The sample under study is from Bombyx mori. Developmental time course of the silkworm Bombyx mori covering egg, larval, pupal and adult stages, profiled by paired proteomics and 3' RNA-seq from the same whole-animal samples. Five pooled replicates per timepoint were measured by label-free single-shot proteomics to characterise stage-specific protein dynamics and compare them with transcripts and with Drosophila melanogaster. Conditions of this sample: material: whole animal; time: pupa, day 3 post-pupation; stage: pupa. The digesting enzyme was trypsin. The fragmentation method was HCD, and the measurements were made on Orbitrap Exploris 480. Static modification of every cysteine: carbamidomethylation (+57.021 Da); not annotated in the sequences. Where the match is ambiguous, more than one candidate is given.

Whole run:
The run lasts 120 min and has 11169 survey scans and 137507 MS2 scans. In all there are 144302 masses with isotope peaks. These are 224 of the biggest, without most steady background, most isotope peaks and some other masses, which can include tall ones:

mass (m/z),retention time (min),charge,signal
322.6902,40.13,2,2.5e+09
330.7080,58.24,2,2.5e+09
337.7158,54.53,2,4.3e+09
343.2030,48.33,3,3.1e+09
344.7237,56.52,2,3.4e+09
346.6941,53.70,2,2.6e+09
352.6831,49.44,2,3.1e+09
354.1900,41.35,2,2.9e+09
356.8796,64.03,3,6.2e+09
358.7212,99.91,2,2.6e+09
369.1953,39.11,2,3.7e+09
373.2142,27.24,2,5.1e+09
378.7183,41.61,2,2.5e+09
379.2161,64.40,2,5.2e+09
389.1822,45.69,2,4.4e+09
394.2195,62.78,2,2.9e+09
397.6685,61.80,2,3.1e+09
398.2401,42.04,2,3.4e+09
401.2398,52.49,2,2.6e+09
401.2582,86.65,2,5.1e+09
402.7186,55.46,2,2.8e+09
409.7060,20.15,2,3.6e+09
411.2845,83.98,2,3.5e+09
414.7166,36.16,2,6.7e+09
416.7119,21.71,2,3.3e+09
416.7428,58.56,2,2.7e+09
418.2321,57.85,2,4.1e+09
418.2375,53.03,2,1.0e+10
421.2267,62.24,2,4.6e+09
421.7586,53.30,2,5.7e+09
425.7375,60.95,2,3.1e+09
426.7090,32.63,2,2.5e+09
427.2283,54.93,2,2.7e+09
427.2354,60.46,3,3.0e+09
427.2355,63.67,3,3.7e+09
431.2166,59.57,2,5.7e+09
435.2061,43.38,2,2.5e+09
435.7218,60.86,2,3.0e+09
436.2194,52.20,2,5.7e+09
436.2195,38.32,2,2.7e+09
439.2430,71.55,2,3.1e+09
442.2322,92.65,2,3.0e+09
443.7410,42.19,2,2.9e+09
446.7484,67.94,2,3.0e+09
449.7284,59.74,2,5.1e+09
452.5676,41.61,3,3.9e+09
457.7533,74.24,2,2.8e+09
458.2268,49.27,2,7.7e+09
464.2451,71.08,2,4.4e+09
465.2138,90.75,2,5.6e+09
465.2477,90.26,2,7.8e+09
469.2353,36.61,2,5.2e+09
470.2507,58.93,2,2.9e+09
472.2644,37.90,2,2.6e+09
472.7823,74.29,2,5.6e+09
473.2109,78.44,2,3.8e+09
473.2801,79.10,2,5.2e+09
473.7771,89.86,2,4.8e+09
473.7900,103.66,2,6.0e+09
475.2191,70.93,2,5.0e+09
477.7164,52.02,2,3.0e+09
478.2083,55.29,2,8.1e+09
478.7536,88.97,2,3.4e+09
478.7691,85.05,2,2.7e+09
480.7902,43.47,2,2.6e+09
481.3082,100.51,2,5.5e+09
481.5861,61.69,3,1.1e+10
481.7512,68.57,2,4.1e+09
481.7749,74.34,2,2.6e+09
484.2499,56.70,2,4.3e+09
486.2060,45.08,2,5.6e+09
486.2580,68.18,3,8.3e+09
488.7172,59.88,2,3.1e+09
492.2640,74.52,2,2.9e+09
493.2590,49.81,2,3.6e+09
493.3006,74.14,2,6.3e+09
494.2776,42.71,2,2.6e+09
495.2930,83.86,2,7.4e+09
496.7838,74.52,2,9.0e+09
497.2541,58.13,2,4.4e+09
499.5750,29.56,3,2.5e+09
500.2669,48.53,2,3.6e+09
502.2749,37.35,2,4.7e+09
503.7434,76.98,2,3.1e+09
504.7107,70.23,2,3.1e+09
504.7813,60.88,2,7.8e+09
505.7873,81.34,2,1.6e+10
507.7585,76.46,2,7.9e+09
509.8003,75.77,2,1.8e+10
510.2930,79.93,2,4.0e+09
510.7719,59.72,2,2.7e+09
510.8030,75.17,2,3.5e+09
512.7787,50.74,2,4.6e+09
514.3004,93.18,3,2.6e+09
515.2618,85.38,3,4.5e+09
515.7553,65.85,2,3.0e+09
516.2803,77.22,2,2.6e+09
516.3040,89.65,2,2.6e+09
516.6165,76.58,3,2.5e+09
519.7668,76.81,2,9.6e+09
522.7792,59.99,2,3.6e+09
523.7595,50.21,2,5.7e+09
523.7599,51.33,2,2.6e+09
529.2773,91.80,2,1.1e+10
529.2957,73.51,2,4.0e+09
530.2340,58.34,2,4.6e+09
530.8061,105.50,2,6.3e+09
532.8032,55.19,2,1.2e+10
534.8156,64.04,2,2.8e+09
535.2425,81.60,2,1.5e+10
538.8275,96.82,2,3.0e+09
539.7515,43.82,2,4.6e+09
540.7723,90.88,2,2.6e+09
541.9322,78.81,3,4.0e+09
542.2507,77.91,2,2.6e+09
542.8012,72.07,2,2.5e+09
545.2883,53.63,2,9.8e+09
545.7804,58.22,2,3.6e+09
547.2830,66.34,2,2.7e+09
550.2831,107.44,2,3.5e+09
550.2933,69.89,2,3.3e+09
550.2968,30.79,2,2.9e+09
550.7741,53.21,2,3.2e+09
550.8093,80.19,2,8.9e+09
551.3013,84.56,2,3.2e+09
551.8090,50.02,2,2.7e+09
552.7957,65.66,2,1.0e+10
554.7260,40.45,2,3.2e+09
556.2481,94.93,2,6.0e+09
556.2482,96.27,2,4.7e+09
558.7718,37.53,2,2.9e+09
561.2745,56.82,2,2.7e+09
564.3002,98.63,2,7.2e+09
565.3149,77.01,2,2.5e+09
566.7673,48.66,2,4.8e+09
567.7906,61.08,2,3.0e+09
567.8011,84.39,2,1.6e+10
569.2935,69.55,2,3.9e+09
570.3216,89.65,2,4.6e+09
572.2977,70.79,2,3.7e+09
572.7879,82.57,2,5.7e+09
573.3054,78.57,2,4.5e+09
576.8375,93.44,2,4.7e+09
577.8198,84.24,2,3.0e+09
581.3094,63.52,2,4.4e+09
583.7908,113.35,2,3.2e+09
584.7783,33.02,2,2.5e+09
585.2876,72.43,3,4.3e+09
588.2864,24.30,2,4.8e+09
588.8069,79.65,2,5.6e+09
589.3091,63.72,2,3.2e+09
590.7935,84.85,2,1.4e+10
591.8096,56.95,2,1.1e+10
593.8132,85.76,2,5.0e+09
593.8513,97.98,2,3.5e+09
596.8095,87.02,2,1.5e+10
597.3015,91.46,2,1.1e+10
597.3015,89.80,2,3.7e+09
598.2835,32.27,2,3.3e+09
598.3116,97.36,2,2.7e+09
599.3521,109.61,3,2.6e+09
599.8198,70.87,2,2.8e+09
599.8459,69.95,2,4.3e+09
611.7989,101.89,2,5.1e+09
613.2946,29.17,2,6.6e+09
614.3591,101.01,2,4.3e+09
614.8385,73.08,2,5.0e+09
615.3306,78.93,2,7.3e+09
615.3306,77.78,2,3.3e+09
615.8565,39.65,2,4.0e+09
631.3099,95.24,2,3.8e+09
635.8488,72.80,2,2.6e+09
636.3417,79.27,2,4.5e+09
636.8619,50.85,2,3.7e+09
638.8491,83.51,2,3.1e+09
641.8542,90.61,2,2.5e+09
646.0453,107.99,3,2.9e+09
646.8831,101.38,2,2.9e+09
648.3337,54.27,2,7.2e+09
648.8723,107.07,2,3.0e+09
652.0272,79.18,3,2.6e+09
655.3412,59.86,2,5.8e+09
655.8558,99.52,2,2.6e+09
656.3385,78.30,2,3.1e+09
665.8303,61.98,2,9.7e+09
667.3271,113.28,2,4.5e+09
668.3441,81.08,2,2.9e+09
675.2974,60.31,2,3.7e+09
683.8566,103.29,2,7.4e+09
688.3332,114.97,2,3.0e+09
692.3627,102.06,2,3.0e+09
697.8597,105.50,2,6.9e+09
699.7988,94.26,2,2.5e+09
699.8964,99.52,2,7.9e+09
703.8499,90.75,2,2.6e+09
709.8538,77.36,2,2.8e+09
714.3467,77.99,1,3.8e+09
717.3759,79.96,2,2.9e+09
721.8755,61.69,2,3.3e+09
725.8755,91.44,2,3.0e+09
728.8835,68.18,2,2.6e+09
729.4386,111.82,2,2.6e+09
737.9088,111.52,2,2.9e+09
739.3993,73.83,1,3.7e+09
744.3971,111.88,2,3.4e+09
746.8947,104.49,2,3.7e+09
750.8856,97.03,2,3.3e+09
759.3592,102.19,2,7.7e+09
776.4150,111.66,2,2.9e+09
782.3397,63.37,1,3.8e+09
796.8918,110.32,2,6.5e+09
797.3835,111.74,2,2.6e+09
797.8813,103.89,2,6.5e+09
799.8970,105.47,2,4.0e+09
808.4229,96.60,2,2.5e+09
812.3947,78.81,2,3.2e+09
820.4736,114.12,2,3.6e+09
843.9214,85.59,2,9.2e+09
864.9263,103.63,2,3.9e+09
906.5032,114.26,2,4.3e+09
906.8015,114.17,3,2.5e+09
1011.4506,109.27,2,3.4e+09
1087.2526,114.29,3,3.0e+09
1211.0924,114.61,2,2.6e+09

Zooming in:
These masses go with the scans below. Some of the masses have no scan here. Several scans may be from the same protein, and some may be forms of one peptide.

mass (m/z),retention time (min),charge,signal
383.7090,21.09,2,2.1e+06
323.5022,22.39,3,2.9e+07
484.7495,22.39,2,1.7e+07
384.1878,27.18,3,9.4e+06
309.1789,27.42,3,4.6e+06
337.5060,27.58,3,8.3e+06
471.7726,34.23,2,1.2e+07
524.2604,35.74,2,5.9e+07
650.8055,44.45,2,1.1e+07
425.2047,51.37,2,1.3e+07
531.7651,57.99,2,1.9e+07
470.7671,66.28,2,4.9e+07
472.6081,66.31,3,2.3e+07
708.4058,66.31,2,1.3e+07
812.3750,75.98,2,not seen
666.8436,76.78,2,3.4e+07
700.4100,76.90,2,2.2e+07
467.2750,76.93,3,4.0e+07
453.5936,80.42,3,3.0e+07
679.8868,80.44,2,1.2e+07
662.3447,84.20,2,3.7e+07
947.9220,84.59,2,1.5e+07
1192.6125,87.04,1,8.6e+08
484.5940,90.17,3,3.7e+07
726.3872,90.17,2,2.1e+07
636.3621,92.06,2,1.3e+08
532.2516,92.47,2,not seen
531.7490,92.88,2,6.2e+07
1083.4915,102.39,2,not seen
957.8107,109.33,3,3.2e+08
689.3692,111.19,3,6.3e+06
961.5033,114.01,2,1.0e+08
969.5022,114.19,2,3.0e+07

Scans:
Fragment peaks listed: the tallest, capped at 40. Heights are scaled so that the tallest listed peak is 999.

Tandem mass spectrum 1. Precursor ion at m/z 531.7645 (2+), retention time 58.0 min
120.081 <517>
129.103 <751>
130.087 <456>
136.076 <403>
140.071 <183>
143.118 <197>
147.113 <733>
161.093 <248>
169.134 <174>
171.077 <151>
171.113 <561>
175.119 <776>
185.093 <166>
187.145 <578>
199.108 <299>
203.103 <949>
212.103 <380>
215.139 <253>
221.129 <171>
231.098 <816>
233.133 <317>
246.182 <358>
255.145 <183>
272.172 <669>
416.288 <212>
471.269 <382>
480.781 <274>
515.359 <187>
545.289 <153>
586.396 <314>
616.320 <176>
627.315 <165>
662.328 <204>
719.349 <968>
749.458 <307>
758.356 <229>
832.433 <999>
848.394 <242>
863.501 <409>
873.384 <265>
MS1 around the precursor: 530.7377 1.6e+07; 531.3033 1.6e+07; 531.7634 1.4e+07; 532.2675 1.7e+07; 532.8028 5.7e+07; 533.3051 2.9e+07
Explained peaks:
| m/z | ion |
|---|---|
| 175.119 | y1 |
| 272.172 | y2 |
| 719.349 | y6 |
| 832.433 | y7 |
| 231.098 | b2 |
| 255.145 | y2-NH3 |
| 203.103 | a2 |
| 120.081 | imm(F) |
Putative peptide: TELGNFEPR
Assignment confidence: near certain, 99%
Other possibilities: none
Source protein: Polypeptide N-acetylgalactosaminyltransferase (A0A8R2ASH0)
Further peaks fit a co-eluting peptide: TPNYAVAVVK, 2+, precursor 531.30. Ions: y1 147.113, b2 199.108, y2 246.182, y4 416.288, y5 515.359, y6 586.396, y7 749.458, y8 863.501

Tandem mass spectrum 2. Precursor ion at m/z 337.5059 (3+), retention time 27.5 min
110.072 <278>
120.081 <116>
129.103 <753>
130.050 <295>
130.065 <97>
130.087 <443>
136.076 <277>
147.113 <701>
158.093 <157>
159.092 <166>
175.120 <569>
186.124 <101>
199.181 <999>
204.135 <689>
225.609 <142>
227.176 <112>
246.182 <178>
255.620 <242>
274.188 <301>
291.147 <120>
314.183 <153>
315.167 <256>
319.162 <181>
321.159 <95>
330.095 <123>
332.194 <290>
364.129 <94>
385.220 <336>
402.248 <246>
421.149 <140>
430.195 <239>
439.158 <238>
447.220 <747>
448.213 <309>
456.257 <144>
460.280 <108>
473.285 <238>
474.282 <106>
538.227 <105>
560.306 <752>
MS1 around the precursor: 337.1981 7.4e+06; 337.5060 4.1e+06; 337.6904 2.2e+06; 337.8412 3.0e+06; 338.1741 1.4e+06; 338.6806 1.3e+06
Explained peaks:
| m/z | ion |
|---|---|
| 175.120 | y1 |
| 274.188 | y2 |
| 402.248 | y3 |
| 473.285 | y4 |
| 439.158 | b4 |
| 538.227 | b5 |
| 158.093 | y1-NH3 |
| 385.220 | y3-NH3 |
| 456.257 | y4-NH3 |
| 364.129 | b3-H2O |
| 421.149 | b4-H2O |
| 130.050 | a1 |
| 110.072 | imm(H) |
Putative peptide: [+42.0106]-DSHGVAQVR
Assignment confidence: likely, 75%
Other possibilities: another sequence or form (long shot, 25%)
Source protein: Small ribosomal subunit protein uS15 (RpS13, Q5UAN0), if the peptide is right

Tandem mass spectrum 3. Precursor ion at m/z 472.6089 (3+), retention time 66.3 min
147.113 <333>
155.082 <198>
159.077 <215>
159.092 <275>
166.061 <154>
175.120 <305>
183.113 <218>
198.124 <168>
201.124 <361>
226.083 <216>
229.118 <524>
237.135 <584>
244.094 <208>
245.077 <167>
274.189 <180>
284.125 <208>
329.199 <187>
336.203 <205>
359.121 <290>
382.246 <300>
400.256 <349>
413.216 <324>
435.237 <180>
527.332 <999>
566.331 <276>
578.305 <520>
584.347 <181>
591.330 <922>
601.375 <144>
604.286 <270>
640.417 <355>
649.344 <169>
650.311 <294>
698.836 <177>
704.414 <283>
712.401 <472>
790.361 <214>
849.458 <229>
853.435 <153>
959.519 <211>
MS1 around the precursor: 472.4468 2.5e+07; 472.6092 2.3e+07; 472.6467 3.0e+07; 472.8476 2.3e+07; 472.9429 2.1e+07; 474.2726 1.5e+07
Explained peaks:
| m/z | ion |
|---|---|
| 175.120 | y1 |
| 435.237 | y3 |
| 591.330 | y5 |
| 704.414 | y6 |
| 400.256 | b4 |
| 584.347 | b6 |
| 712.401 | b7 |
| 527.332 | y5-CH4SO |
| 640.417 | y6-CH4SO |
| 382.246 | b4-H2O |
| 566.331 | b6-H2O |
Putative peptide: KGLTPSQIGVM[+15.9949]LR
Assignment confidence: near certain, 99%
Other possibilities: none
Source protein: Small ribosomal subunit protein uS15 (RpS13, Q5UAN0)
Further peaks fit a co-eluting peptide: VHVQGGITGLPPGEYGFHVHEK, 5+, precursor 472.45. Ions: y1 147.113, b2 237.135, b3 336.203, y3 413.216, b6 578.305, y5 649.344, b9 849.458, y7 853.435

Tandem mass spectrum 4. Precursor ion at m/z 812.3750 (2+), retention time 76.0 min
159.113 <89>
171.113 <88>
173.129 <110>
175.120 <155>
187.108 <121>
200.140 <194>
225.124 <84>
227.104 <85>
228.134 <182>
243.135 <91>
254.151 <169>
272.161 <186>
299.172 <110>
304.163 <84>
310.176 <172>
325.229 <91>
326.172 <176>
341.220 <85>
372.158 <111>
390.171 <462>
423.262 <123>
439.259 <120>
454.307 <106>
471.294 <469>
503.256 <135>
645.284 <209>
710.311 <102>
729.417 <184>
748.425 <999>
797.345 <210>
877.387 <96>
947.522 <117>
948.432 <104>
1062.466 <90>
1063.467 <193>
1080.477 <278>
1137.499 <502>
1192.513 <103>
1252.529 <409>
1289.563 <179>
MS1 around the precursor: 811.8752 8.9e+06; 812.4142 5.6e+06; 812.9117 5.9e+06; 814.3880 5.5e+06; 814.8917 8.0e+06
Explained peaks:
| m/z | ion |
|---|---|
| 175.120 | y1 |
| 304.163 | y2 |
| 710.311 | y5 |
| 797.345 | y6 |
| 1080.477 | y8 |
| 1137.499 | y9 |
| 1252.529 | y10 |
| 171.113 | b2 |
| 272.161 | b3 |
| 1062.466 | y8-H2O |
| 254.151 | b3-H2O |
| 1063.467 | y8-H2O isotope |
Putative peptide: LGTVDGPWSYNEER picked at isotope +1
Assignment confidence: near certain, 99%
Other possibilities: none
Source protein: Polypeptide N-acetylgalactosaminyltransferase (A0A8R2ASH0)

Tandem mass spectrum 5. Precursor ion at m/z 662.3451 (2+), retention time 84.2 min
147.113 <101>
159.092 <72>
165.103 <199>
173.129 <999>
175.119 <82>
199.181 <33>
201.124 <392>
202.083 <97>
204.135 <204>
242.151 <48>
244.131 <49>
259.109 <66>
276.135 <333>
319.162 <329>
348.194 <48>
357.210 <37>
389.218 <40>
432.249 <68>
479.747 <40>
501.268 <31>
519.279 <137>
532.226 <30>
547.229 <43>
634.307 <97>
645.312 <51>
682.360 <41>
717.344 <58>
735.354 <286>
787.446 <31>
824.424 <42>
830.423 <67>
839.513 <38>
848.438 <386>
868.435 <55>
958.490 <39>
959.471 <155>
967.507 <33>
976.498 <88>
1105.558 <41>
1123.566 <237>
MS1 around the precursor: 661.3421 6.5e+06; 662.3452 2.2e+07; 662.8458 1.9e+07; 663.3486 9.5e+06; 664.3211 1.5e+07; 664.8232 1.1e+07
Explained peaks:
| m/z | ion |
|---|---|
| 147.113 | y1 |
| 204.135 | y2 |
| 319.162 | y3 |
| 432.249 | y4 |
| 519.279 | y5 |
| 634.307 | y6 |
| 735.354 | y7 |
| 848.438 | y8 |
| 976.498 | y9 |
| 1123.566 | y10 |
| 201.124 | b2 |
| 348.194 | b3 |
| 501.268 | y5-H2O |
| 717.344 | y7-H2O |
| 830.423 | y8-H2O |
| 958.490 | y9-H2O |
| 959.471 | y9-NH3 |
| 479.747 | y9-H2O 2+ |
| 1105.558 | y10-H2O |
| 173.129 | a2 |
| 242.151 | int(QL) |
| 276.135 | int(FQ) |
| 389.218 | int(FQL) |
Putative peptide: TVFQLTDSLN[+0.9840]GK
Assignment confidence: near certain, 99%
Other possibilities: none
Source protein: Uncharacterized protein (A0A8R1WLM5)

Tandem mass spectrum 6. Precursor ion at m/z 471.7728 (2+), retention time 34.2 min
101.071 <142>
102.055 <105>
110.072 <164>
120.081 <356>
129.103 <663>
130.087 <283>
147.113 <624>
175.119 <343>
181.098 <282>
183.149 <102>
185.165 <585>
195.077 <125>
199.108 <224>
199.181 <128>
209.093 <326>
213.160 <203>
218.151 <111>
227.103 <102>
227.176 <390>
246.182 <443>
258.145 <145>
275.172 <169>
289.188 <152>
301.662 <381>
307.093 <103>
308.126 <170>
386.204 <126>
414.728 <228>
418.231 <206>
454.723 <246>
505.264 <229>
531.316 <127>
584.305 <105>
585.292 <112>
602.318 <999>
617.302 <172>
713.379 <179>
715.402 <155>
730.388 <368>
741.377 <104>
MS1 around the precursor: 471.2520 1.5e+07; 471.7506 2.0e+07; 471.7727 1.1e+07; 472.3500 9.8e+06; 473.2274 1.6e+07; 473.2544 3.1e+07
Explained peaks:
| m/z | ion |
|---|---|
| 147.113 | y1 |
| 617.302 | y5 |
| 730.388 | y6 |
| 213.160 | b2 |
| 129.103 | y1-H2O |
| 130.087 | y1-NH3 |
| 185.165 | a2 |
| 101.071 | imm(Q) |
Putative peptide: LVLNQNNK
Assignment confidence: very likely, 90%
Other possibilities: none
Source protein: Uncharacterized protein (A0A8R1WLM5)

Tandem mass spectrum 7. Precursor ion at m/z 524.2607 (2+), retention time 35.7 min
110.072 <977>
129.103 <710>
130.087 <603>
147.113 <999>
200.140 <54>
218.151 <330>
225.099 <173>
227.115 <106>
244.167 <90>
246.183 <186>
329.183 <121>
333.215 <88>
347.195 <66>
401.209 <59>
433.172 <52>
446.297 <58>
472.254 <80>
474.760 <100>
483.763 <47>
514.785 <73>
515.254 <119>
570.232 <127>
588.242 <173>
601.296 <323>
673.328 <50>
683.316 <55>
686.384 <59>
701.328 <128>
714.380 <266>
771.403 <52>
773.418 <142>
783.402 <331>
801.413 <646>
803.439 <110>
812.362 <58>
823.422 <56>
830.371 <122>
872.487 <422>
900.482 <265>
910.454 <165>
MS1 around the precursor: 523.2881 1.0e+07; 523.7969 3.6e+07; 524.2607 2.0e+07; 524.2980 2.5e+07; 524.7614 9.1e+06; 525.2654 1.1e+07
Explained peaks:
| m/z | ion |
|---|---|
| 147.113 | y1 |
| 218.151 | y2 |
| 347.195 | y3 |
| 823.422 | y7 |
| 910.454 | y8 |
| 225.099 | b2 |
| 588.242 | b5 |
| 701.328 | b6 |
| 830.371 | b7 |
| 129.103 | y1-H2O |
| 130.087 | y1-NH3 |
| 200.140 | y2-H2O |
| 329.183 | y3-H2O |
| 570.232 | b5-H2O |
| 683.316 | b6-H2O |
| 812.362 | b7-H2O |
| 673.328 | a6 |
| 515.254 | precursor-H2O 2+ |
| 110.072 | imm(H) |
Putative peptide: HSESFIEAK
Assignment confidence: near certain, 99%
Other possibilities: none
Source protein: Uncharacterized protein (A0A8R1WLM5)
Further peaks fit a co-eluting peptide: SRVEELSVK, 2+, precursor 523.80. Ions: y2 246.183, y3 333.215, y4 446.297, b4 472.254, b5 601.296, b6 714.380, b7 801.413, b8 900.482

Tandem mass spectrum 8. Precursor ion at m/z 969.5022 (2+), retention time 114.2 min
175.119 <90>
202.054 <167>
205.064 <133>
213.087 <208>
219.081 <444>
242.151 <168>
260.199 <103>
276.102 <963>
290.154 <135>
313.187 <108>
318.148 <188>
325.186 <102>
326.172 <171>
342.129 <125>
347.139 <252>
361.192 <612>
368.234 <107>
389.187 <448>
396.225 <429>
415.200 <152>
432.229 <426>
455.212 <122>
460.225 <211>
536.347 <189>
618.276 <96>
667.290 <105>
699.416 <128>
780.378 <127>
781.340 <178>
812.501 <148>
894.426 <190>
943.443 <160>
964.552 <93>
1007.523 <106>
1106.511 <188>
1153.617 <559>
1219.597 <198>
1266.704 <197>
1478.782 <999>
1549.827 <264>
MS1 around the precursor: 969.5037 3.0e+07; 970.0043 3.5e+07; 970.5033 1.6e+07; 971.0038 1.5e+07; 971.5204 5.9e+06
Explained peaks:
| m/z | ion |
|---|---|
| 260.199 | y2 |
| 536.347 | y4 |
| 699.416 | y5 |
| 812.501 | y6 |
| 1153.617 | y9 |
| 1266.704 | y10 |
| 1478.782 | y12 |
| 1549.827 | y13 |
| 219.081 | b2 |
| 276.102 | b3 |
| 389.187 | b4 |
| 460.225 | b5 |
| 325.186 | b4-CH4SO |
| 396.225 | b5-CH4SO |
| 361.192 | a4 |
| 432.229 | a5 |
| 205.064 | int(M[+15.9949]G) |
| 213.087 | int(PD) |
| 242.151 | int(GLA) |
| 318.148 | int(M[+15.9949]GL) |
| 326.172 | int(PDL) |
| 342.129 | int(PED) |
| 618.276 | int(PEDLY) |
| 781.340 | int(PEDLYY) |
Putative peptide: AM[+15.9949]GLAPDLPEDLYYLIK
Assignment confidence: near certain, 99%
Other possibilities: none
Source protein: Small ribosomal subunit protein uS15 (RpS13, Q5UAN0)

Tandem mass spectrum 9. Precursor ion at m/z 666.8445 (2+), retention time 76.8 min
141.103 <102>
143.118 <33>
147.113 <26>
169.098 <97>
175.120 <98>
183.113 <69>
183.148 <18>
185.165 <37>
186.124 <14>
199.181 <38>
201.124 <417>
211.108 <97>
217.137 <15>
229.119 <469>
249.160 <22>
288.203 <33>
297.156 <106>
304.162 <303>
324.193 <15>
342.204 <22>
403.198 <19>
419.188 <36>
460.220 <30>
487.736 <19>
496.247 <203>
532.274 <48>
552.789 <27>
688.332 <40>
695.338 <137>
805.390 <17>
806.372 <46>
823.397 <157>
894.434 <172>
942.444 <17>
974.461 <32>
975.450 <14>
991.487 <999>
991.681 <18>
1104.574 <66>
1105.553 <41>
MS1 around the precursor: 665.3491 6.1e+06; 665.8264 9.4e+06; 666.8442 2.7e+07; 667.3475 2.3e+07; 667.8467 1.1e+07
Explained peaks:
| m/z | ion |
|---|---|
| 175.120 | y1 |
| 304.162 | y2 |
| 419.188 | y3 |
| 532.274 | y4 |
| 695.338 | y5 |
| 823.397 | y6 |
| 894.434 | y7 |
| 991.487 | y8 |
| 496.247 | y8 2+ |
| 1104.574 | y9 |
| 552.789 | y9 2+ |
| 229.119 | b2 |
| 342.204 | b3 |
| 805.390 | y6-H2O |
| 806.372 | y6-NH3 |
| 403.198 | y6-H2O 2+ |
| 974.461 | y8-NH3 |
| 487.736 | y8-NH3 2+ |
| 211.108 | b2-H2O |
| 324.193 | b3-H2O |
| 201.124 | a2 |
| 141.103 | int(PA-CO) |
| 169.098 | int(PA) |
| 297.156 | int(PAQ) |
| 460.220 | int(PAQY) |
| 688.332 | int(PAQYLD) |
Putative peptide: EVIPAQYLDER
Assignment confidence: near certain, 99%
Other possibilities: none
Source protein: S-adenosylmethionine synthase (733097, Q1HQB5)

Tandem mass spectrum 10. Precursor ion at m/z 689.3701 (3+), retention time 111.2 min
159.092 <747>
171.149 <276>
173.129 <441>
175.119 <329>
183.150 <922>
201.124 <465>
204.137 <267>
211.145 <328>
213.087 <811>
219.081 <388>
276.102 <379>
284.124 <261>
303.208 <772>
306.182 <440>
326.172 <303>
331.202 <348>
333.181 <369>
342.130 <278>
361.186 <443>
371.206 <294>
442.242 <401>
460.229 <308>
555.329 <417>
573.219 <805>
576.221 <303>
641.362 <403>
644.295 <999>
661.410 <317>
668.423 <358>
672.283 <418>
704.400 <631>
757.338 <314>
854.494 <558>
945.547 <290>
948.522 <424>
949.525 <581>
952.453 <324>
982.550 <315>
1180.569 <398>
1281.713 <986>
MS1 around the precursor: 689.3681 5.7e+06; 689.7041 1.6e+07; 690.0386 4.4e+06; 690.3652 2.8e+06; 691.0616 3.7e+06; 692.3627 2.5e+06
Against scan 8, the neutral mass is about 128.10 Da heavier. The peaks in common include that scan's b2, b3 and b5. Shifted by that mass: scan 8's y9 to 1281.713 (y10 here).
Explained peaks:
| m/z | ion |
|---|---|
| 1281.713 | y10 |
| 641.362 | y10 2+ |
| 219.081 | b2 |
| 276.102 | b3 |
| 460.229 | b5 |
Putative peptide: AM[+15.9949]GLAPDLPEDLYYLIKK
Assignment confidence: toss-up, 60%
Other possibilities: another sequence or form (toss-up, 40%)
Source protein: Small ribosomal subunit protein uS15 (RpS13, Q5UAN0), if the peptide is right

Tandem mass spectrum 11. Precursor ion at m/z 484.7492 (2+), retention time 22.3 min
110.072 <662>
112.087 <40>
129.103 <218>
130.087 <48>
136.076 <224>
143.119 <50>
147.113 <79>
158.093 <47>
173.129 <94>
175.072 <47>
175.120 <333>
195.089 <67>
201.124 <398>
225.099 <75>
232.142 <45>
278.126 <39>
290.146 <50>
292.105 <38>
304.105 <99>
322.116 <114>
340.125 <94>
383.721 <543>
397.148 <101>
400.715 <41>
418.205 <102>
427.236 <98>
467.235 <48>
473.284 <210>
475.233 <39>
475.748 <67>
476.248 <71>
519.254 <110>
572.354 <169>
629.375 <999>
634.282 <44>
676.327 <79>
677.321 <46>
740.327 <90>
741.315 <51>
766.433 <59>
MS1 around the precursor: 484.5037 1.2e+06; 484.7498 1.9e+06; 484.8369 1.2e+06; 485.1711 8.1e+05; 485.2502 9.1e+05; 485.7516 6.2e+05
Explained peaks:
| m/z | ion |
|---|---|
| 175.120 | y1 |
| 473.284 | y4 |
| 572.354 | y5 |
| 629.375 | y6 |
| 766.433 | y7 |
| 383.721 | y7 2+ |
| 427.236 | y8 2+ |
| 340.125 | b3 |
| 397.148 | b4 |
| 158.093 | y1-NH3 |
| 322.116 | b3-H2O |
| 175.072 | a2 |
| 475.748 | precursor-H2O 2+ |
| 195.089 | int(HG) |
| 225.099 | int(SH) |
| 110.072 | imm(H) |
| 112.087 | imm(R-NH3) |
| 476.248 | precursor-H2O 2+ isotope |
Putative peptide: DSHGVAQVR
Assignment confidence: near certain, 99%
Other possibilities: none
Source protein: Small ribosomal subunit protein uS15 (RpS13, Q5UAN0)

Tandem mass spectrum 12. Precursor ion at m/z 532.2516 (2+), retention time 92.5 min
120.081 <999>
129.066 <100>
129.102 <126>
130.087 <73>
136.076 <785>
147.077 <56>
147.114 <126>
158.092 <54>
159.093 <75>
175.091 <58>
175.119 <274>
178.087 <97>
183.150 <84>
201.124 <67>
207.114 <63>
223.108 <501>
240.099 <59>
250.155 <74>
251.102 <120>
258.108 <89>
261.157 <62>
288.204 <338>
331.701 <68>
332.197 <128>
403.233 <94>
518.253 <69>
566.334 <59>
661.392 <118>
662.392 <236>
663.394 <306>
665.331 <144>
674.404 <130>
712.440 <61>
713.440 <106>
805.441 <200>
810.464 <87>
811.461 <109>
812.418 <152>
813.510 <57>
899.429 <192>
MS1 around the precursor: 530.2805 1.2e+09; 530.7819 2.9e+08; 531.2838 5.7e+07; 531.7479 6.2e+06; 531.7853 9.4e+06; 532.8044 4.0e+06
Explained peaks:
| m/z | ion |
|---|---|
| 175.119 | y1 |
| 288.204 | y2 |
| 403.233 | y3 |
| 518.253 | y4 |
| 665.331 | y5 |
| 899.429 | y7 |
| 251.102 | b2 |
| 158.092 | y1-NH3 |
| 223.108 | a2 |
| 120.081 | imm(F) |
| 136.076 | imm(Y) |
Putative peptide: YSFFDDLR picked at isotope +1
Assignment confidence: near certain, 99%
Other possibilities: none
Source protein: Uncharacterized protein (A0A8R1WLM5)

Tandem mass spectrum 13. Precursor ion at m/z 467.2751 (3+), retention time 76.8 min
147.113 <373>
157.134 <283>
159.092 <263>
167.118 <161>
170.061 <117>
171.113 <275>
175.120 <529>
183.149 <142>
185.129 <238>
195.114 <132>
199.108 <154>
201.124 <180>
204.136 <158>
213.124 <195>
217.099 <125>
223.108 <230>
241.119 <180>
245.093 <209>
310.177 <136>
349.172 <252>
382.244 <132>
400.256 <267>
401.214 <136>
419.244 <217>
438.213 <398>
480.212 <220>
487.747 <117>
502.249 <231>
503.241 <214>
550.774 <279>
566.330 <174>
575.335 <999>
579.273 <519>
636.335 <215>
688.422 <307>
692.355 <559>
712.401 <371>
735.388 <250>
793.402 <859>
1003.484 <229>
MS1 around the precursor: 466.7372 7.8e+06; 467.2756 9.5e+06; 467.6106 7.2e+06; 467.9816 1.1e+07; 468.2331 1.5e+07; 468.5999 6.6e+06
Against scan 3, the neutral mass is about 16.00 Da lighter. Recurring here: scan 3's b4, b7 and y1. Moved by the same mass: scan 3's y3 to 419.244, y5 to 575.335, y6 to 688.422.
Explained peaks:
| m/z | ion |
|---|---|
| 175.120 | y1 |
| 419.244 | y3 |
| 575.335 | y5 |
| 688.422 | y6 |
| 400.256 | b4 |
| 712.401 | b7 |
| 382.244 | b4-H2O |
| 566.330 | b6-H2O |
Putative peptide: KGLTPSQIGVMLR
Assignment confidence: very likely, 90%
Other possibilities: none
Source protein: Small ribosomal subunit protein uS15 (RpS13, Q5UAN0)

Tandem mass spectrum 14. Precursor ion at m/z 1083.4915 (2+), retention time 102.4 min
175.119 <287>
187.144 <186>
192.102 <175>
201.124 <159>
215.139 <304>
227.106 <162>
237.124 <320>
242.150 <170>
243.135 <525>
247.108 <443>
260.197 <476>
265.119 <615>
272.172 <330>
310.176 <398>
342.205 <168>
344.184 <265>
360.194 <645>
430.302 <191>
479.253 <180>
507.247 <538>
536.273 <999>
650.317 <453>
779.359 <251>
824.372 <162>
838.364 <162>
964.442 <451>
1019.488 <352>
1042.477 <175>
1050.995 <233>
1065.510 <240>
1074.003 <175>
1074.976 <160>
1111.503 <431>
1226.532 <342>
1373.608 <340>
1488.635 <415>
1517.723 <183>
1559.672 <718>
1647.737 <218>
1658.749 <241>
Explained peaks:
| m/z | ion |
|---|---|
| 310.176 | y2 |
| 536.273 | y4 |
| 650.317 | y5 |
| 779.359 | y6 |
| 964.442 | y8 |
| 1111.503 | y9 |
| 1226.532 | y10 |
| 1373.608 | y11 |
| 1488.635 | y12 |
| 1559.672 | y13 |
| 1658.749 | y14 |
| 265.119 | b2 |
| 507.247 | b4 |
| 247.108 | b2-H2O |
| 360.194 | b3-H2O |
| 237.124 | a2 |
| 479.253 | a4 |
| 187.144 | int(TI-CO) |
| 215.139 | int(TI) |
| 243.135 | int(IE) |
| 342.205 | int(IEV) |
| 344.184 | int(TIE) |
Putative peptide: YTIEVADFDFGQENPEYK picked at isotope +1
Assignment confidence: near certain, 99%
Other possibilities: none
Source protein: Uncharacterized protein (A0A8R1WLM5)

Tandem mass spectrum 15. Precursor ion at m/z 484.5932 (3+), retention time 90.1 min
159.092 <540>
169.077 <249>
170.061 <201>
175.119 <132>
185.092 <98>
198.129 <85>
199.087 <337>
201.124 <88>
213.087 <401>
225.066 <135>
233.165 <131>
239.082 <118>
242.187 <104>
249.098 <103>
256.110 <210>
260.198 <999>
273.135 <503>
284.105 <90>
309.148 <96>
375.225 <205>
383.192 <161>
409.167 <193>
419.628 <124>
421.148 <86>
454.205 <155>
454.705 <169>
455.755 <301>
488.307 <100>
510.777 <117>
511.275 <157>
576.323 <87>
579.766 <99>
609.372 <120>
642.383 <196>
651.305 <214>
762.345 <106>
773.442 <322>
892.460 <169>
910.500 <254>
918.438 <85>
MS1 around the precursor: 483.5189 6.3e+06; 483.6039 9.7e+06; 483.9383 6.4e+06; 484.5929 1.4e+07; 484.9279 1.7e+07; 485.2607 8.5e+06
Explained peaks:
| m/z | ion |
|---|---|
| 260.198 | y2 |
| 375.225 | y3 |
| 488.307 | y4 |
| 773.442 | y7 |
| 910.500 | y8 |
| 455.755 | y8 2+ |
| 576.323 | y10 2+ |
| 242.187 | y2-H2O |
| 510.777 | y9-H2O 2+ |
| 511.275 | y9-NH3 2+ |
| 284.105 | b2-NH3 |
| 273.135 | a2 |
| 159.092 | imm(W) |
Putative peptide: NWLQHGDLLDLK
Assignment confidence: near certain, 99%
Other possibilities: none
Source protein: Uncharacterized protein (A0A8R1WLM5)

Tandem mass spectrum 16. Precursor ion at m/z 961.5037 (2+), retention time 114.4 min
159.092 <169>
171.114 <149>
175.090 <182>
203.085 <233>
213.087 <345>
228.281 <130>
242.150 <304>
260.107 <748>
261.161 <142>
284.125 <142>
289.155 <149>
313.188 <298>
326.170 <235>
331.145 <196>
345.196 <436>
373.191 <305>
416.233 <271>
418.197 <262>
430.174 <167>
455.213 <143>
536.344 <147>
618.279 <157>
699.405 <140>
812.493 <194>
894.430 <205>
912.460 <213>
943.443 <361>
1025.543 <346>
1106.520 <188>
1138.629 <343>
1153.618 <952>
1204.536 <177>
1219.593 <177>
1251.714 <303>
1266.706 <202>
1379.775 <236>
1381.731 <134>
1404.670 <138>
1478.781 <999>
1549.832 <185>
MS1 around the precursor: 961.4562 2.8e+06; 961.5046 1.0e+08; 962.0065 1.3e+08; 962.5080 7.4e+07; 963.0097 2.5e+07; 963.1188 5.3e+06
Compared with scan 8, this peptide measures about 16.00 Da lighter. Recurring here: that scan's y4, y5, y6, y9, y10, y12 and y13. Shifted by that mass: that scan's b2 to 203.085, b3 to 260.107, b4 to 373.191.
Explained peaks:
| m/z | ion |
|---|---|
| 536.344 | y4 |
| 699.405 | y5 |
| 812.493 | y6 |
| 1153.618 | y9 |
| 1266.706 | y10 |
| 1381.731 | y11 |
| 1478.781 | y12 |
| 1549.832 | y13 |
| 203.085 | b2 |
| 260.107 | b3 |
| 373.191 | b4 |
| 175.090 | a2 |
| 345.196 | a4 |
| 171.114 | int(GL) |
| 213.087 | int(PD) |
| 242.150 | int(GLA) |
| 284.125 | int(APD) |
| 326.170 | int(PDL) |
| 455.213 | int(DLPE) |
| 618.279 | int(PEDLY) |
Putative peptide: AMGLAPDLPEDLYYLIK
Assignment confidence: near certain, 99%
Other possibilities: none
Source protein: Small ribosomal subunit protein uS15 (RpS13, Q5UAN0)

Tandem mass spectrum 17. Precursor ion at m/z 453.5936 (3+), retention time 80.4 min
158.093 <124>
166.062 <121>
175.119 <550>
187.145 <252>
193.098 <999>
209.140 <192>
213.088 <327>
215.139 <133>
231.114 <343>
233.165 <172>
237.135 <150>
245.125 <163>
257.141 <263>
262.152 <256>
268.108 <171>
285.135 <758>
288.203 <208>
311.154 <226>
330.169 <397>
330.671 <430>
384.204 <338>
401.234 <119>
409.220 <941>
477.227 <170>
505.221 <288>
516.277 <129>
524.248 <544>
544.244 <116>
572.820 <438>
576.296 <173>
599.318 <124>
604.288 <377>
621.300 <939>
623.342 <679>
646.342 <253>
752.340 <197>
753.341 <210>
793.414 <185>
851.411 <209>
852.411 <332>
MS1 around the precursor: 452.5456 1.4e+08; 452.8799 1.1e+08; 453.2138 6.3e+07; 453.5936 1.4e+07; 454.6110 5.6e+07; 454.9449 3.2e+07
Explained peaks:
| m/z | ion |
|---|---|
| 175.119 | y1 |
| 288.203 | y2 |
| 401.234 | y6 2+ |
| 516.277 | y8 2+ |
| 572.820 | y9 2+ |
| 623.342 | y10 2+ |
| 215.139 | b2 |
| 158.093 | y1-NH3 |
| 187.145 | a2 |
Putative peptide: ITLETLRDEIR
Assignment confidence: near certain, 99%
Other possibilities: none
Source protein: S-adenosylmethionine synthase (733097, Q1HQB5)
Further peaks fit a co-eluting peptide: GYFHVMPDFSR, 3+, precursor 452.55. Ions: y2 262.152, y3 409.220, b4 505.221, y4 524.248, b5 604.288, y5 621.300, y6 752.340, y7 851.411

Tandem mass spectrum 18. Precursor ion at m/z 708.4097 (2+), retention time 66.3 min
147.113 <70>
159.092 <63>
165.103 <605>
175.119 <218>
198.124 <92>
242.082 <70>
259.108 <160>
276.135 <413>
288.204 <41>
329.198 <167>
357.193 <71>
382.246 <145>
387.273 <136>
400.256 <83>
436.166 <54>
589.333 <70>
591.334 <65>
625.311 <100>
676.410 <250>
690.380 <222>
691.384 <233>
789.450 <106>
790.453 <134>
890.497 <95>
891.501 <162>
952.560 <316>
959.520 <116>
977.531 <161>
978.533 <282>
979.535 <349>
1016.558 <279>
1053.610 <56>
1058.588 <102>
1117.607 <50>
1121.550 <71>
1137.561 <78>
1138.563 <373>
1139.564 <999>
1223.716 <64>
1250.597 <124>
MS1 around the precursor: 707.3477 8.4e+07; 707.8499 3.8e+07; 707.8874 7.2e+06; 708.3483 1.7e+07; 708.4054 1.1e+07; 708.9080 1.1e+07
Same neutral mass as scan 3, at another charge and at about the same time. Shared peaks include scan 3's b4, y1 and y5.
Explained peaks:
| m/z | ion |
|---|---|
| 175.119 | y1 |
| 288.204 | y2 |
| 591.334 | y5 |
| 1016.558 | y9 |
| 1117.607 | y10 |
| 400.256 | b4 |
| 952.560 | y9-CH4SO |
| 1053.610 | y10-CH4SO |
| 1223.716 | y12-CH4SO |
| 382.246 | b4-H2O |
| 676.410 | precursor-CH4SO 2+ |
Putative peptide: KGLTPSQIGVM[+15.9949]LR
Assignment confidence: very likely, 90%
Other possibilities: none
Source protein: Small ribosomal subunit protein uS15 (RpS13, Q5UAN0)
Further peaks fit a co-eluting peptide: FQCSTVTSDVLR, 2+, precursor 706.85. Ions: b2 276.135, y3 387.273, b3 436.166, y5 589.333, y6 690.380, y7 789.450, y8 890.497, y9 977.531, y10 1137.561

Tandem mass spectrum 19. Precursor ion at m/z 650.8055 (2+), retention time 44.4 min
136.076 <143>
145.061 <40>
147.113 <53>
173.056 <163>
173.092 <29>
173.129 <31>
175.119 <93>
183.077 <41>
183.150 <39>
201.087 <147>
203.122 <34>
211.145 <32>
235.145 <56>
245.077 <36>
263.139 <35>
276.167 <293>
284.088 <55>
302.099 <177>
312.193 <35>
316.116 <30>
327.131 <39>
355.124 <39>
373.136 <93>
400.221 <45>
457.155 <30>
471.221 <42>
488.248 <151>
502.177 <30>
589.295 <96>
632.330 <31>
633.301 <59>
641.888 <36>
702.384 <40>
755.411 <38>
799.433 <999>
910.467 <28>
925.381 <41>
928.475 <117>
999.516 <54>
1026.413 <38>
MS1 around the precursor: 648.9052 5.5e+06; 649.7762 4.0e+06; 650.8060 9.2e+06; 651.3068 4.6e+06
Explained peaks:
| m/z | ion |
|---|---|
| 175.119 | y1 |
| 276.167 | y2 |
| 488.248 | y4 |
| 589.295 | y5 |
| 702.384 | y6 |
| 799.433 | y7 |
| 400.221 | y7 2+ |
| 928.475 | y8 |
| 999.516 | y9 |
| 173.056 | b2 |
| 302.099 | b3 |
| 373.136 | b4 |
| 502.177 | b5 |
| 471.221 | y4-NH3 |
| 910.467 | y8-H2O |
| 284.088 | b3-H2O |
| 355.124 | b4-H2O |
| 145.061 | a2 |
| 173.092 | int(EA-CO) |
| 183.077 | int(EA-H2O) |
| 183.150 | int(PL-CO) |
| 201.087 | int(EA) |
| 211.145 | int(PL) |
| 245.077 | int(DE) |
| 312.193 | int(PLT) |
| 316.116 | int(DEA) |
Putative peptide: GDEAEPLTPDTR
Assignment confidence: near certain, 99%
Other possibilities: none
Source protein: Uncharacterized protein (A0A8R1WLM5)

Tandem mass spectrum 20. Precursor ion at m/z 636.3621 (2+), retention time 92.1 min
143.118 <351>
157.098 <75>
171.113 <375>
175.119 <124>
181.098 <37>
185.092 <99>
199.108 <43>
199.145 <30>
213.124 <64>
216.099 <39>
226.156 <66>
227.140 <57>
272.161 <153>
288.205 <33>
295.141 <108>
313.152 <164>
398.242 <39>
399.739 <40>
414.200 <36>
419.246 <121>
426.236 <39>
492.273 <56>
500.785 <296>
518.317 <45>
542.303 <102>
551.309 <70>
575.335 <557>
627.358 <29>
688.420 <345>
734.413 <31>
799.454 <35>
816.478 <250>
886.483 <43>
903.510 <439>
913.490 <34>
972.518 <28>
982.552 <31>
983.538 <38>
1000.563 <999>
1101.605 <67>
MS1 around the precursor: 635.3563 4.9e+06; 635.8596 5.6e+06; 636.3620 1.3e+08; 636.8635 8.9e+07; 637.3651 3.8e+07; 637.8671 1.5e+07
Against scan 13, this peptide measures about 128.09 Da lighter. Recurring here: that scan's y1, y3, y5 and y6. Moved by the same mass: that scan's b4 to 272.161 (b3 here).
Explained peaks:
| m/z | ion |
|---|---|
| 175.119 | y1 |
| 288.205 | y2 |
| 419.246 | y3 |
| 518.317 | y4 |
| 575.335 | y5 |
| 688.420 | y6 |
| 816.478 | y7 |
| 903.510 | y8 |
| 1000.563 | y9 |
| 500.785 | y9 2+ |
| 1101.605 | y10 |
| 551.309 | y10 2+ |
| 171.113 | b2 |
| 272.161 | b3 |
| 799.454 | y7-NH3 |
| 886.483 | y8-NH3 |
| 982.552 | y9-H2O |
| 983.538 | y9-NH3 |
| 492.273 | y9-NH3 2+ |
| 542.303 | y10-H2O 2+ |
| 143.118 | a2 |
| 627.358 | precursor-H2O 2+ |
| 157.098 | int(GV) |
| 181.098 | int(TP-H2O) |
| 185.092 | int(PS) |
| 199.108 | int(TP) |
| 216.099 | int(SQ) |
| 295.141 | int(PSQ-H2O) |
| 313.152 | int(PSQ) |
| 398.242 | int(QIGV) |
| 414.200 | int(TPSQ) |
| 426.236 | int(PSQI) |
Putative peptide: GLTPSQIGVMLR
Assignment confidence: near certain, 99%
Other possibilities: none
Source protein: Small ribosomal subunit protein uS15 (RpS13, Q5UAN0)

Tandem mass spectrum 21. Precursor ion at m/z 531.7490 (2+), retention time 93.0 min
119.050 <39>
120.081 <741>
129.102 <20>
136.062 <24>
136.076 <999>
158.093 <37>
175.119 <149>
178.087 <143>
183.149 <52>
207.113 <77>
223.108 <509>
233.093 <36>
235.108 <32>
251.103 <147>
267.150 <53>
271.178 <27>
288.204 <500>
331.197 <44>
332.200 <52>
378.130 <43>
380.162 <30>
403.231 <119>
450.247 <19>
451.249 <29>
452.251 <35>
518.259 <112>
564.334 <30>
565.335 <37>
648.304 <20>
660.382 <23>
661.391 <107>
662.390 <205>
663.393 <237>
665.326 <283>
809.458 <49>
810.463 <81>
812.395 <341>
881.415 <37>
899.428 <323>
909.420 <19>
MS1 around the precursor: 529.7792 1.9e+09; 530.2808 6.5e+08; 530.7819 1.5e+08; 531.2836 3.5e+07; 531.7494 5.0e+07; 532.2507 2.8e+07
Explained peaks:
| m/z | ion |
|---|---|
| 175.119 | y1 |
| 288.204 | y2 |
| 403.231 | y3 |
| 518.259 | y4 |
| 665.326 | y5 |
| 812.395 | y6 |
| 899.428 | y7 |
| 251.103 | b2 |
| 158.093 | y1-NH3 |
| 271.178 | y2-NH3 |
| 648.304 | y5-NH3 |
| 881.415 | y7-H2O |
| 233.093 | b2-H2O |
| 380.162 | b3-H2O |
| 223.108 | a2 |
| 207.113 | int(SF-CO) |
| 235.108 | int(SF) |
| 378.130 | int(FDD) |
| 120.081 | imm(F) |
| 136.076 | imm(Y) |
Putative peptide: YSFFDDLR
Assignment confidence: near certain, 99%
Other possibilities: none
Source protein: Uncharacterized protein (A0A8R1WLM5)

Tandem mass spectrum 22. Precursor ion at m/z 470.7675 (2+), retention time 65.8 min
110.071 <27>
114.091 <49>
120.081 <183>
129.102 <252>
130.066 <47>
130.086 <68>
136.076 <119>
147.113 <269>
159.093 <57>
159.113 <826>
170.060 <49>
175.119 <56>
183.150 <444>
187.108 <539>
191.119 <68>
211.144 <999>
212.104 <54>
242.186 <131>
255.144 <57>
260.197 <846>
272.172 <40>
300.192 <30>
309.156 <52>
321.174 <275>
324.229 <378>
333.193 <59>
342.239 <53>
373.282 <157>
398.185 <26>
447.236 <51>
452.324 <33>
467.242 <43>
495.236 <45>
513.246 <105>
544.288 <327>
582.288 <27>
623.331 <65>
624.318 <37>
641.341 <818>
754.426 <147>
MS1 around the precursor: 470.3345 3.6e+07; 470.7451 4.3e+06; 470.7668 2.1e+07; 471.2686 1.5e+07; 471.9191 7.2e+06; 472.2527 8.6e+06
Explained peaks:
| m/z | ion |
|---|---|
| 147.113 | y1 |
| 333.193 | y2 |
| 447.236 | y3 |
| 544.288 | y4 |
| 641.341 | y5 |
| 321.174 | y5 2+ |
| 754.426 | y6 |
| 187.108 | b2 |
| 300.192 | b3 |
| 129.102 | y1-H2O |
| 130.086 | y1-NH3 |
| 624.318 | y5-NH3 |
| 159.113 | a2 |
| 183.150 | int(LP-CO) |
| 211.144 | int(LP) |
| 212.104 | int(PN) |
| 309.156 | int(PPN) |
| 398.185 | int(PNW) |
| 495.236 | int(PPNW) |
| 159.093 | imm(W) |
Putative peptide: SVLPPNWK
Assignment confidence: near certain, 99%
Other possibilities: none
Source protein: Small ribosomal subunit protein uS15 (RpS13, Q5UAN0)

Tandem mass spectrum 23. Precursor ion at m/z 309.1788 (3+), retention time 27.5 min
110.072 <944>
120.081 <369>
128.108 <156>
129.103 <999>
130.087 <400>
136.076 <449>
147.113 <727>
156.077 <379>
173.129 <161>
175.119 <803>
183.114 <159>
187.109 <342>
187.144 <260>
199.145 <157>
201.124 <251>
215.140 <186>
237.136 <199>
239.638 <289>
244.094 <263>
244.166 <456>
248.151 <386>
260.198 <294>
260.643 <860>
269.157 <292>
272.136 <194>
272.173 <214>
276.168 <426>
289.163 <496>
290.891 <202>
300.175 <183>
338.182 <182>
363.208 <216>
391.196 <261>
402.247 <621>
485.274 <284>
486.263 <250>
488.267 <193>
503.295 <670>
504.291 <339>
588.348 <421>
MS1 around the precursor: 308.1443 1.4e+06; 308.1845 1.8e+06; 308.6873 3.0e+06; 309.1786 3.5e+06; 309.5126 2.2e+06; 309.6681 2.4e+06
Explained peaks:
| m/z | ion |
|---|---|
| 175.119 | y1 |
| 289.163 | y2 |
| 402.247 | y3 |
| 588.348 | y5 |
| 363.208 | y6 2+ |
| 201.124 | b2 |
| 338.182 | b3 |
| 272.136 | y2-NH3 |
| 183.114 | b2-H2O |
| 173.129 | a2 |
| 110.072 | imm(H) |
Putative peptide: TVHSVLNR
Assignment confidence: toss-up, 50%
Other possibilities: TVHSVINR (toss-up, 50%)
Source protein: Polypeptide N-acetylgalactosaminyltransferase (A0A8R2ASH0)

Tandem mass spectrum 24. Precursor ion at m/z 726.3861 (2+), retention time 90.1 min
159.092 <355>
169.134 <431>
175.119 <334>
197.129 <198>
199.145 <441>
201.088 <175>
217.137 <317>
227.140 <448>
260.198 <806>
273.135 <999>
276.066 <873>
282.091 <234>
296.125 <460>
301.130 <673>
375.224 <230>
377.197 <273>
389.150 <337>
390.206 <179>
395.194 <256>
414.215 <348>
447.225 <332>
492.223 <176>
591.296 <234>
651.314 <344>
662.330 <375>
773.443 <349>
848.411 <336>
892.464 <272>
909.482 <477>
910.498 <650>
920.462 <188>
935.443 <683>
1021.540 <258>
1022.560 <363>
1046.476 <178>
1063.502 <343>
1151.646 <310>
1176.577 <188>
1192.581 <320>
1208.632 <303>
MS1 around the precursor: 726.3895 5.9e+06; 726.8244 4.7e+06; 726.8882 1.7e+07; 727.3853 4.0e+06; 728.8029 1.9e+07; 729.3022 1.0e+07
Same neutral mass as scan 15, at another charge and at about the same time. Shared peaks include that scan's y2, y3, y7 and y8.
Explained peaks:
| m/z | ion |
|---|---|
| 260.198 | y2 |
| 375.224 | y3 |
| 773.443 | y7 |
| 910.498 | y8 |
| 1151.646 | y10 |
| 301.130 | b2 |
| 414.215 | b3 |
| 1192.581 | b10 |
| 1021.540 | y9-NH3 |
| 273.135 | a2 |
| 159.092 | imm(W) |
Putative peptide: NWLQHGDLLDLK
Assignment confidence: near certain, 99%
Other possibilities: none
Source protein: Uncharacterized protein (A0A8R1WLM5)

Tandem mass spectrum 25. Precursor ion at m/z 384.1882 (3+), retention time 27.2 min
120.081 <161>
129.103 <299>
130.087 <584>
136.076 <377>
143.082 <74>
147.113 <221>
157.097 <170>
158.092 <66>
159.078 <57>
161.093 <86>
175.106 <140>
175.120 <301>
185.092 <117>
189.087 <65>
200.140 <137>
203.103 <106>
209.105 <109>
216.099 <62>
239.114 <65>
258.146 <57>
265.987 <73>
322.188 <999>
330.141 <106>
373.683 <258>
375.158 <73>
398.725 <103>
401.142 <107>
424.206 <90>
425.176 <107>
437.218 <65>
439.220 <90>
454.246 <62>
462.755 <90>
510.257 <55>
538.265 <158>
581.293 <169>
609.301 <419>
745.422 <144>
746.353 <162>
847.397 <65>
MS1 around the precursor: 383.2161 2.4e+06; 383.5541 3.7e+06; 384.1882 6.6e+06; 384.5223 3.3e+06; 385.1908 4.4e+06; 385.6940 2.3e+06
Explained peaks:
| m/z | ion |
|---|---|
| 175.120 | y1 |
| 322.188 | y2 |
| 437.218 | y3 |
| 538.265 | y4 |
| 609.301 | y5 |
| 746.353 | y6 |
| 373.683 | y6 2+ |
| 847.397 | y7 |
| 424.206 | y7 2+ |
| 203.103 | b2 |
| 158.092 | y1-NH3 |
| 185.092 | b2-H2O |
| 175.106 | a2 |
| 209.105 | int(HA) |
| 239.114 | int(TH) |
| 425.176 | int(HATD) |
| 120.081 | imm(F) |
Putative peptide: TTTTHATDFR
Assignment confidence: near certain, 99%
Other possibilities: none
Source protein: Uncharacterized protein (A0A8R1WLM5)

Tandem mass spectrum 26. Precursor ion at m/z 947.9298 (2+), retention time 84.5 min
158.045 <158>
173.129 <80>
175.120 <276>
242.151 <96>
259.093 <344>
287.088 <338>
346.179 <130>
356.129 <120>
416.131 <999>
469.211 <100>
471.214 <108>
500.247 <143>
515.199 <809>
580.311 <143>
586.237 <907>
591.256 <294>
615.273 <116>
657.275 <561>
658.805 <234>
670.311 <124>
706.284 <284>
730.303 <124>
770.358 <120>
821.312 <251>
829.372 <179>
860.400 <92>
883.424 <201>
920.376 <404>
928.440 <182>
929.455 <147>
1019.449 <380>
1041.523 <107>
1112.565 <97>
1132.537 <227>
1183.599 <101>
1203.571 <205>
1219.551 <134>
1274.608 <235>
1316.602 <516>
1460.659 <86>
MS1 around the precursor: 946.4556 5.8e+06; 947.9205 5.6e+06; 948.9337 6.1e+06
Explained peaks:
| m/z | ion |
|---|---|
| 860.400 | y6 |
| 1219.551 | y9 |
| 1316.602 | y10 |
| 658.805 | y10 2+ |
| 1460.659 | y12 |
| 346.179 | b3-H2O |
| 173.129 | a2 |
Putative peptide: VTYAGSPPFDYCVQYK
Assignment confidence: likely, 80%
Other possibilities: another sequence or form (long shot, 20%)
Source protein: Uncharacterized protein (A0A8R1WLM5), if the peptide is right

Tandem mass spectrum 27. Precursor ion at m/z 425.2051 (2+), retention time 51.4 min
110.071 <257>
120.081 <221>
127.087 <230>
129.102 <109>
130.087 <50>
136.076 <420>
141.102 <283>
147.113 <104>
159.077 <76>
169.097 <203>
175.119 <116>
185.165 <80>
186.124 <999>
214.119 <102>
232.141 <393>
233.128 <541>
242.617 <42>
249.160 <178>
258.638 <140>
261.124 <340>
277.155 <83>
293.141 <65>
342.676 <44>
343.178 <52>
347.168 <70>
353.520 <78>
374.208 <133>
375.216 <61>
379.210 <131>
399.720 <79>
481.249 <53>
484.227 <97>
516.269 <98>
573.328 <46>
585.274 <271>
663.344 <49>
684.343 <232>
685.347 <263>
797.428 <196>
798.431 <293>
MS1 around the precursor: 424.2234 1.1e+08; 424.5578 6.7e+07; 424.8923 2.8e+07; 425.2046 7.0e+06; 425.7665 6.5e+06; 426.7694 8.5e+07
Explained peaks:
| m/z | ion |
|---|---|
| 175.119 | y1 |
| 232.141 | y2 |
| 379.210 | y3 |
| 516.269 | y4 |
| 258.638 | y4 2+ |
| 663.344 | y5 |
| 159.077 | a2 |
| 110.071 | imm(H) |
| 120.081 | imm(F) |
Putative peptide: DAFHFGR
Assignment confidence: very likely, 90%
Other possibilities: none
Source protein: Uncharacterized protein (A0A8R1WLM5)
Further peaks fit a co-eluting peptide: NVPYLVTHDGR, 3+, precursor 424.22. Ions: b2 214.119, y3 347.168, y4 484.227, y5 585.274, y6 684.343, y7 797.428

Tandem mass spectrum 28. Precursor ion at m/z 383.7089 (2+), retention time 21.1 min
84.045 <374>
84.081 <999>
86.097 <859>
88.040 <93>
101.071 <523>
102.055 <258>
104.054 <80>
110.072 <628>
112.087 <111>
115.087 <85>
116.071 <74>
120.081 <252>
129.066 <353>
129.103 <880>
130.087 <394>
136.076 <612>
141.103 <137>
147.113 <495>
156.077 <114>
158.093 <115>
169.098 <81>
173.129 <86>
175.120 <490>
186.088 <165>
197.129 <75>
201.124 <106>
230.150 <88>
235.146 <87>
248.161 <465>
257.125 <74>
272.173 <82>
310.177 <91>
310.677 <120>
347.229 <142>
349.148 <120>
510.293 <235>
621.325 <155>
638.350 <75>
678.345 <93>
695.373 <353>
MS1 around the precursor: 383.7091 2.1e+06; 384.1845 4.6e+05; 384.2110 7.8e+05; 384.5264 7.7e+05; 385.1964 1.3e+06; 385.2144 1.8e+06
Explained peaks:
| m/z | ion |
|---|---|
| 147.113 | y1 |
| 248.161 | y2 |
| 347.229 | y3 |
| 510.293 | y4 |
| 638.350 | y5 |
| 695.373 | y6 |
| 129.066 | b2 |
| 257.125 | b3 |
| 129.103 | y1-H2O |
| 130.087 | y1-NH3 |
| 230.150 | y2-H2O |
| 621.325 | y5-NH3 |
| 310.677 | y5-H2O 2+ |
| 678.345 | y6-NH3 |
| 101.071 | a2 |
| 84.045 | imm(Q-NH3) |
| 84.081 | imm(K-NH3) |
| 136.076 | imm(Y) |
Putative peptide: AGQYVTK
Assignment confidence: near certain, 99%
Other possibilities: none
Source protein: Uncharacterized protein (A0A8R1WLM5)

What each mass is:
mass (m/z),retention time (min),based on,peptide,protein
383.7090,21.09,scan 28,AGQYVTK,Uncharacterized protein (A0A8R1WLM5)
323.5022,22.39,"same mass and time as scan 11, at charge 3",DSHGVAQVR,RpS13
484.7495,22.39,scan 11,DSHGVAQVR,RpS13
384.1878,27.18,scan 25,TTTTHATDFR,Uncharacterized protein (A0A8R1WLM5)
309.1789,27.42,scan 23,TVHSVLNR (I or L uncertain),Polypeptide N-acetylgalactosaminyltransferase (A0A8R2ASH0)
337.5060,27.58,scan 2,[+42.0106]-DSHGVAQVR (uncertain),"RpS13, if the peptide is right"
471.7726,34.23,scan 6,LVLNQNNK,Uncharacterized protein (A0A8R1WLM5)
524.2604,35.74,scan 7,HSESFIEAK,Uncharacterized protein (A0A8R1WLM5)
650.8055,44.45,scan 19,GDEAEPLTPDTR,Uncharacterized protein (A0A8R1WLM5)
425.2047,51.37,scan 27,DAFHFGR,Uncharacterized protein (A0A8R1WLM5)
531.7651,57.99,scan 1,TELGNFEPR,Polypeptide N-acetylgalactosaminyltransferase (A0A8R2ASH0)
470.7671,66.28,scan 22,SVLPPNWK,RpS13
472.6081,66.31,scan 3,KGLTPSQIGVM[+15.9949]LR,RpS13
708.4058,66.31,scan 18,KGLTPSQIGVM[+15.9949]LR,RpS13
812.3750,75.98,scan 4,LGTVDGPWSYNEER picked at isotope +1,Polypeptide N-acetylgalactosaminyltransferase (A0A8R2ASH0)
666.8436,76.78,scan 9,EVIPAQYLDER,S-adenosylmethionine synthase (Q1HQB5)
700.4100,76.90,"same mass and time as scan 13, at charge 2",KGLTPSQIGVMLR,RpS13
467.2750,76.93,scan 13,KGLTPSQIGVMLR,RpS13
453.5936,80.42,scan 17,ITLETLRDEIR,S-adenosylmethionine synthase (Q1HQB5)
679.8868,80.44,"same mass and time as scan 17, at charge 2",ITLETLRDEIR,S-adenosylmethionine synthase (Q1HQB5)
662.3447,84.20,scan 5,TVFQLTDSLN[+0.9840]GK,Uncharacterized protein (A0A8R1WLM5)
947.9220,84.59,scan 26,VTYAGSPPFDYCVQYK (uncertain),"Uncharacterized protein (A0A8R1WLM5), if the peptide is right"
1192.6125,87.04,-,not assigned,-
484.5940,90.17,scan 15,NWLQHGDLLDLK,Uncharacterized protein (A0A8R1WLM5)
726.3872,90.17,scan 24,NWLQHGDLLDLK,Uncharacterized protein (A0A8R1WLM5)
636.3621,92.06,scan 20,GLTPSQIGVMLR,RpS13
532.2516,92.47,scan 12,YSFFDDLR picked at isotope +1,Uncharacterized protein (A0A8R1WLM5)
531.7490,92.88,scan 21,YSFFDDLR,Uncharacterized protein (A0A8R1WLM5)
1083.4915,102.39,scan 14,YTIEVADFDFGQENPEYK picked at isotope +1,Uncharacterized protein (A0A8R1WLM5)
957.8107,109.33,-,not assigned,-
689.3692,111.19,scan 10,AM[+15.9949]GLAPDLPEDLYYLIKK (uncertain),"RpS13, if the peptide is right"
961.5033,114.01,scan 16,AMGLAPDLPEDLYYLIK,RpS13
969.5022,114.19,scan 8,AM[+15.9949]GLAPDLPEDLYYLIK,RpS13

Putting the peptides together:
- Scans 1, 4 and 23: 3 peptides of Polypeptide N-acetylgalactosaminyltransferase (A0A8R2ASH0). These scans cover residues 64-72, 157-164 and 530-543 of its 587 residues.
- Scans 3, 8, 11, 13, 16, 18, 20 and 22: 5 peptides of Small ribosomal subunit protein uS15 (RpS13, Q5UAN0). These scans cover residues 43-64, 77-93 and 133-140 of its 151 residues. Scans 2 and 10 may belong here too.
- Scans 5, 6, 7, 12, 14, 15, 19, 21, 24, 25, 27 and 28: 10 peptides of Uncharacterized protein (A0A8R1WLM5). These scans cover residues 53-69, 85-91, 110-129, 332-343, 374-383, 454-471 and 483-501 of its 506 residues. Scan 26 may belong here too.
- Scans 9 and 17: 2 peptides of S-adenosylmethionine synthase (733097, Q1HQB5). These scans cover residues 221-231 and 237-247 of its 404 residues.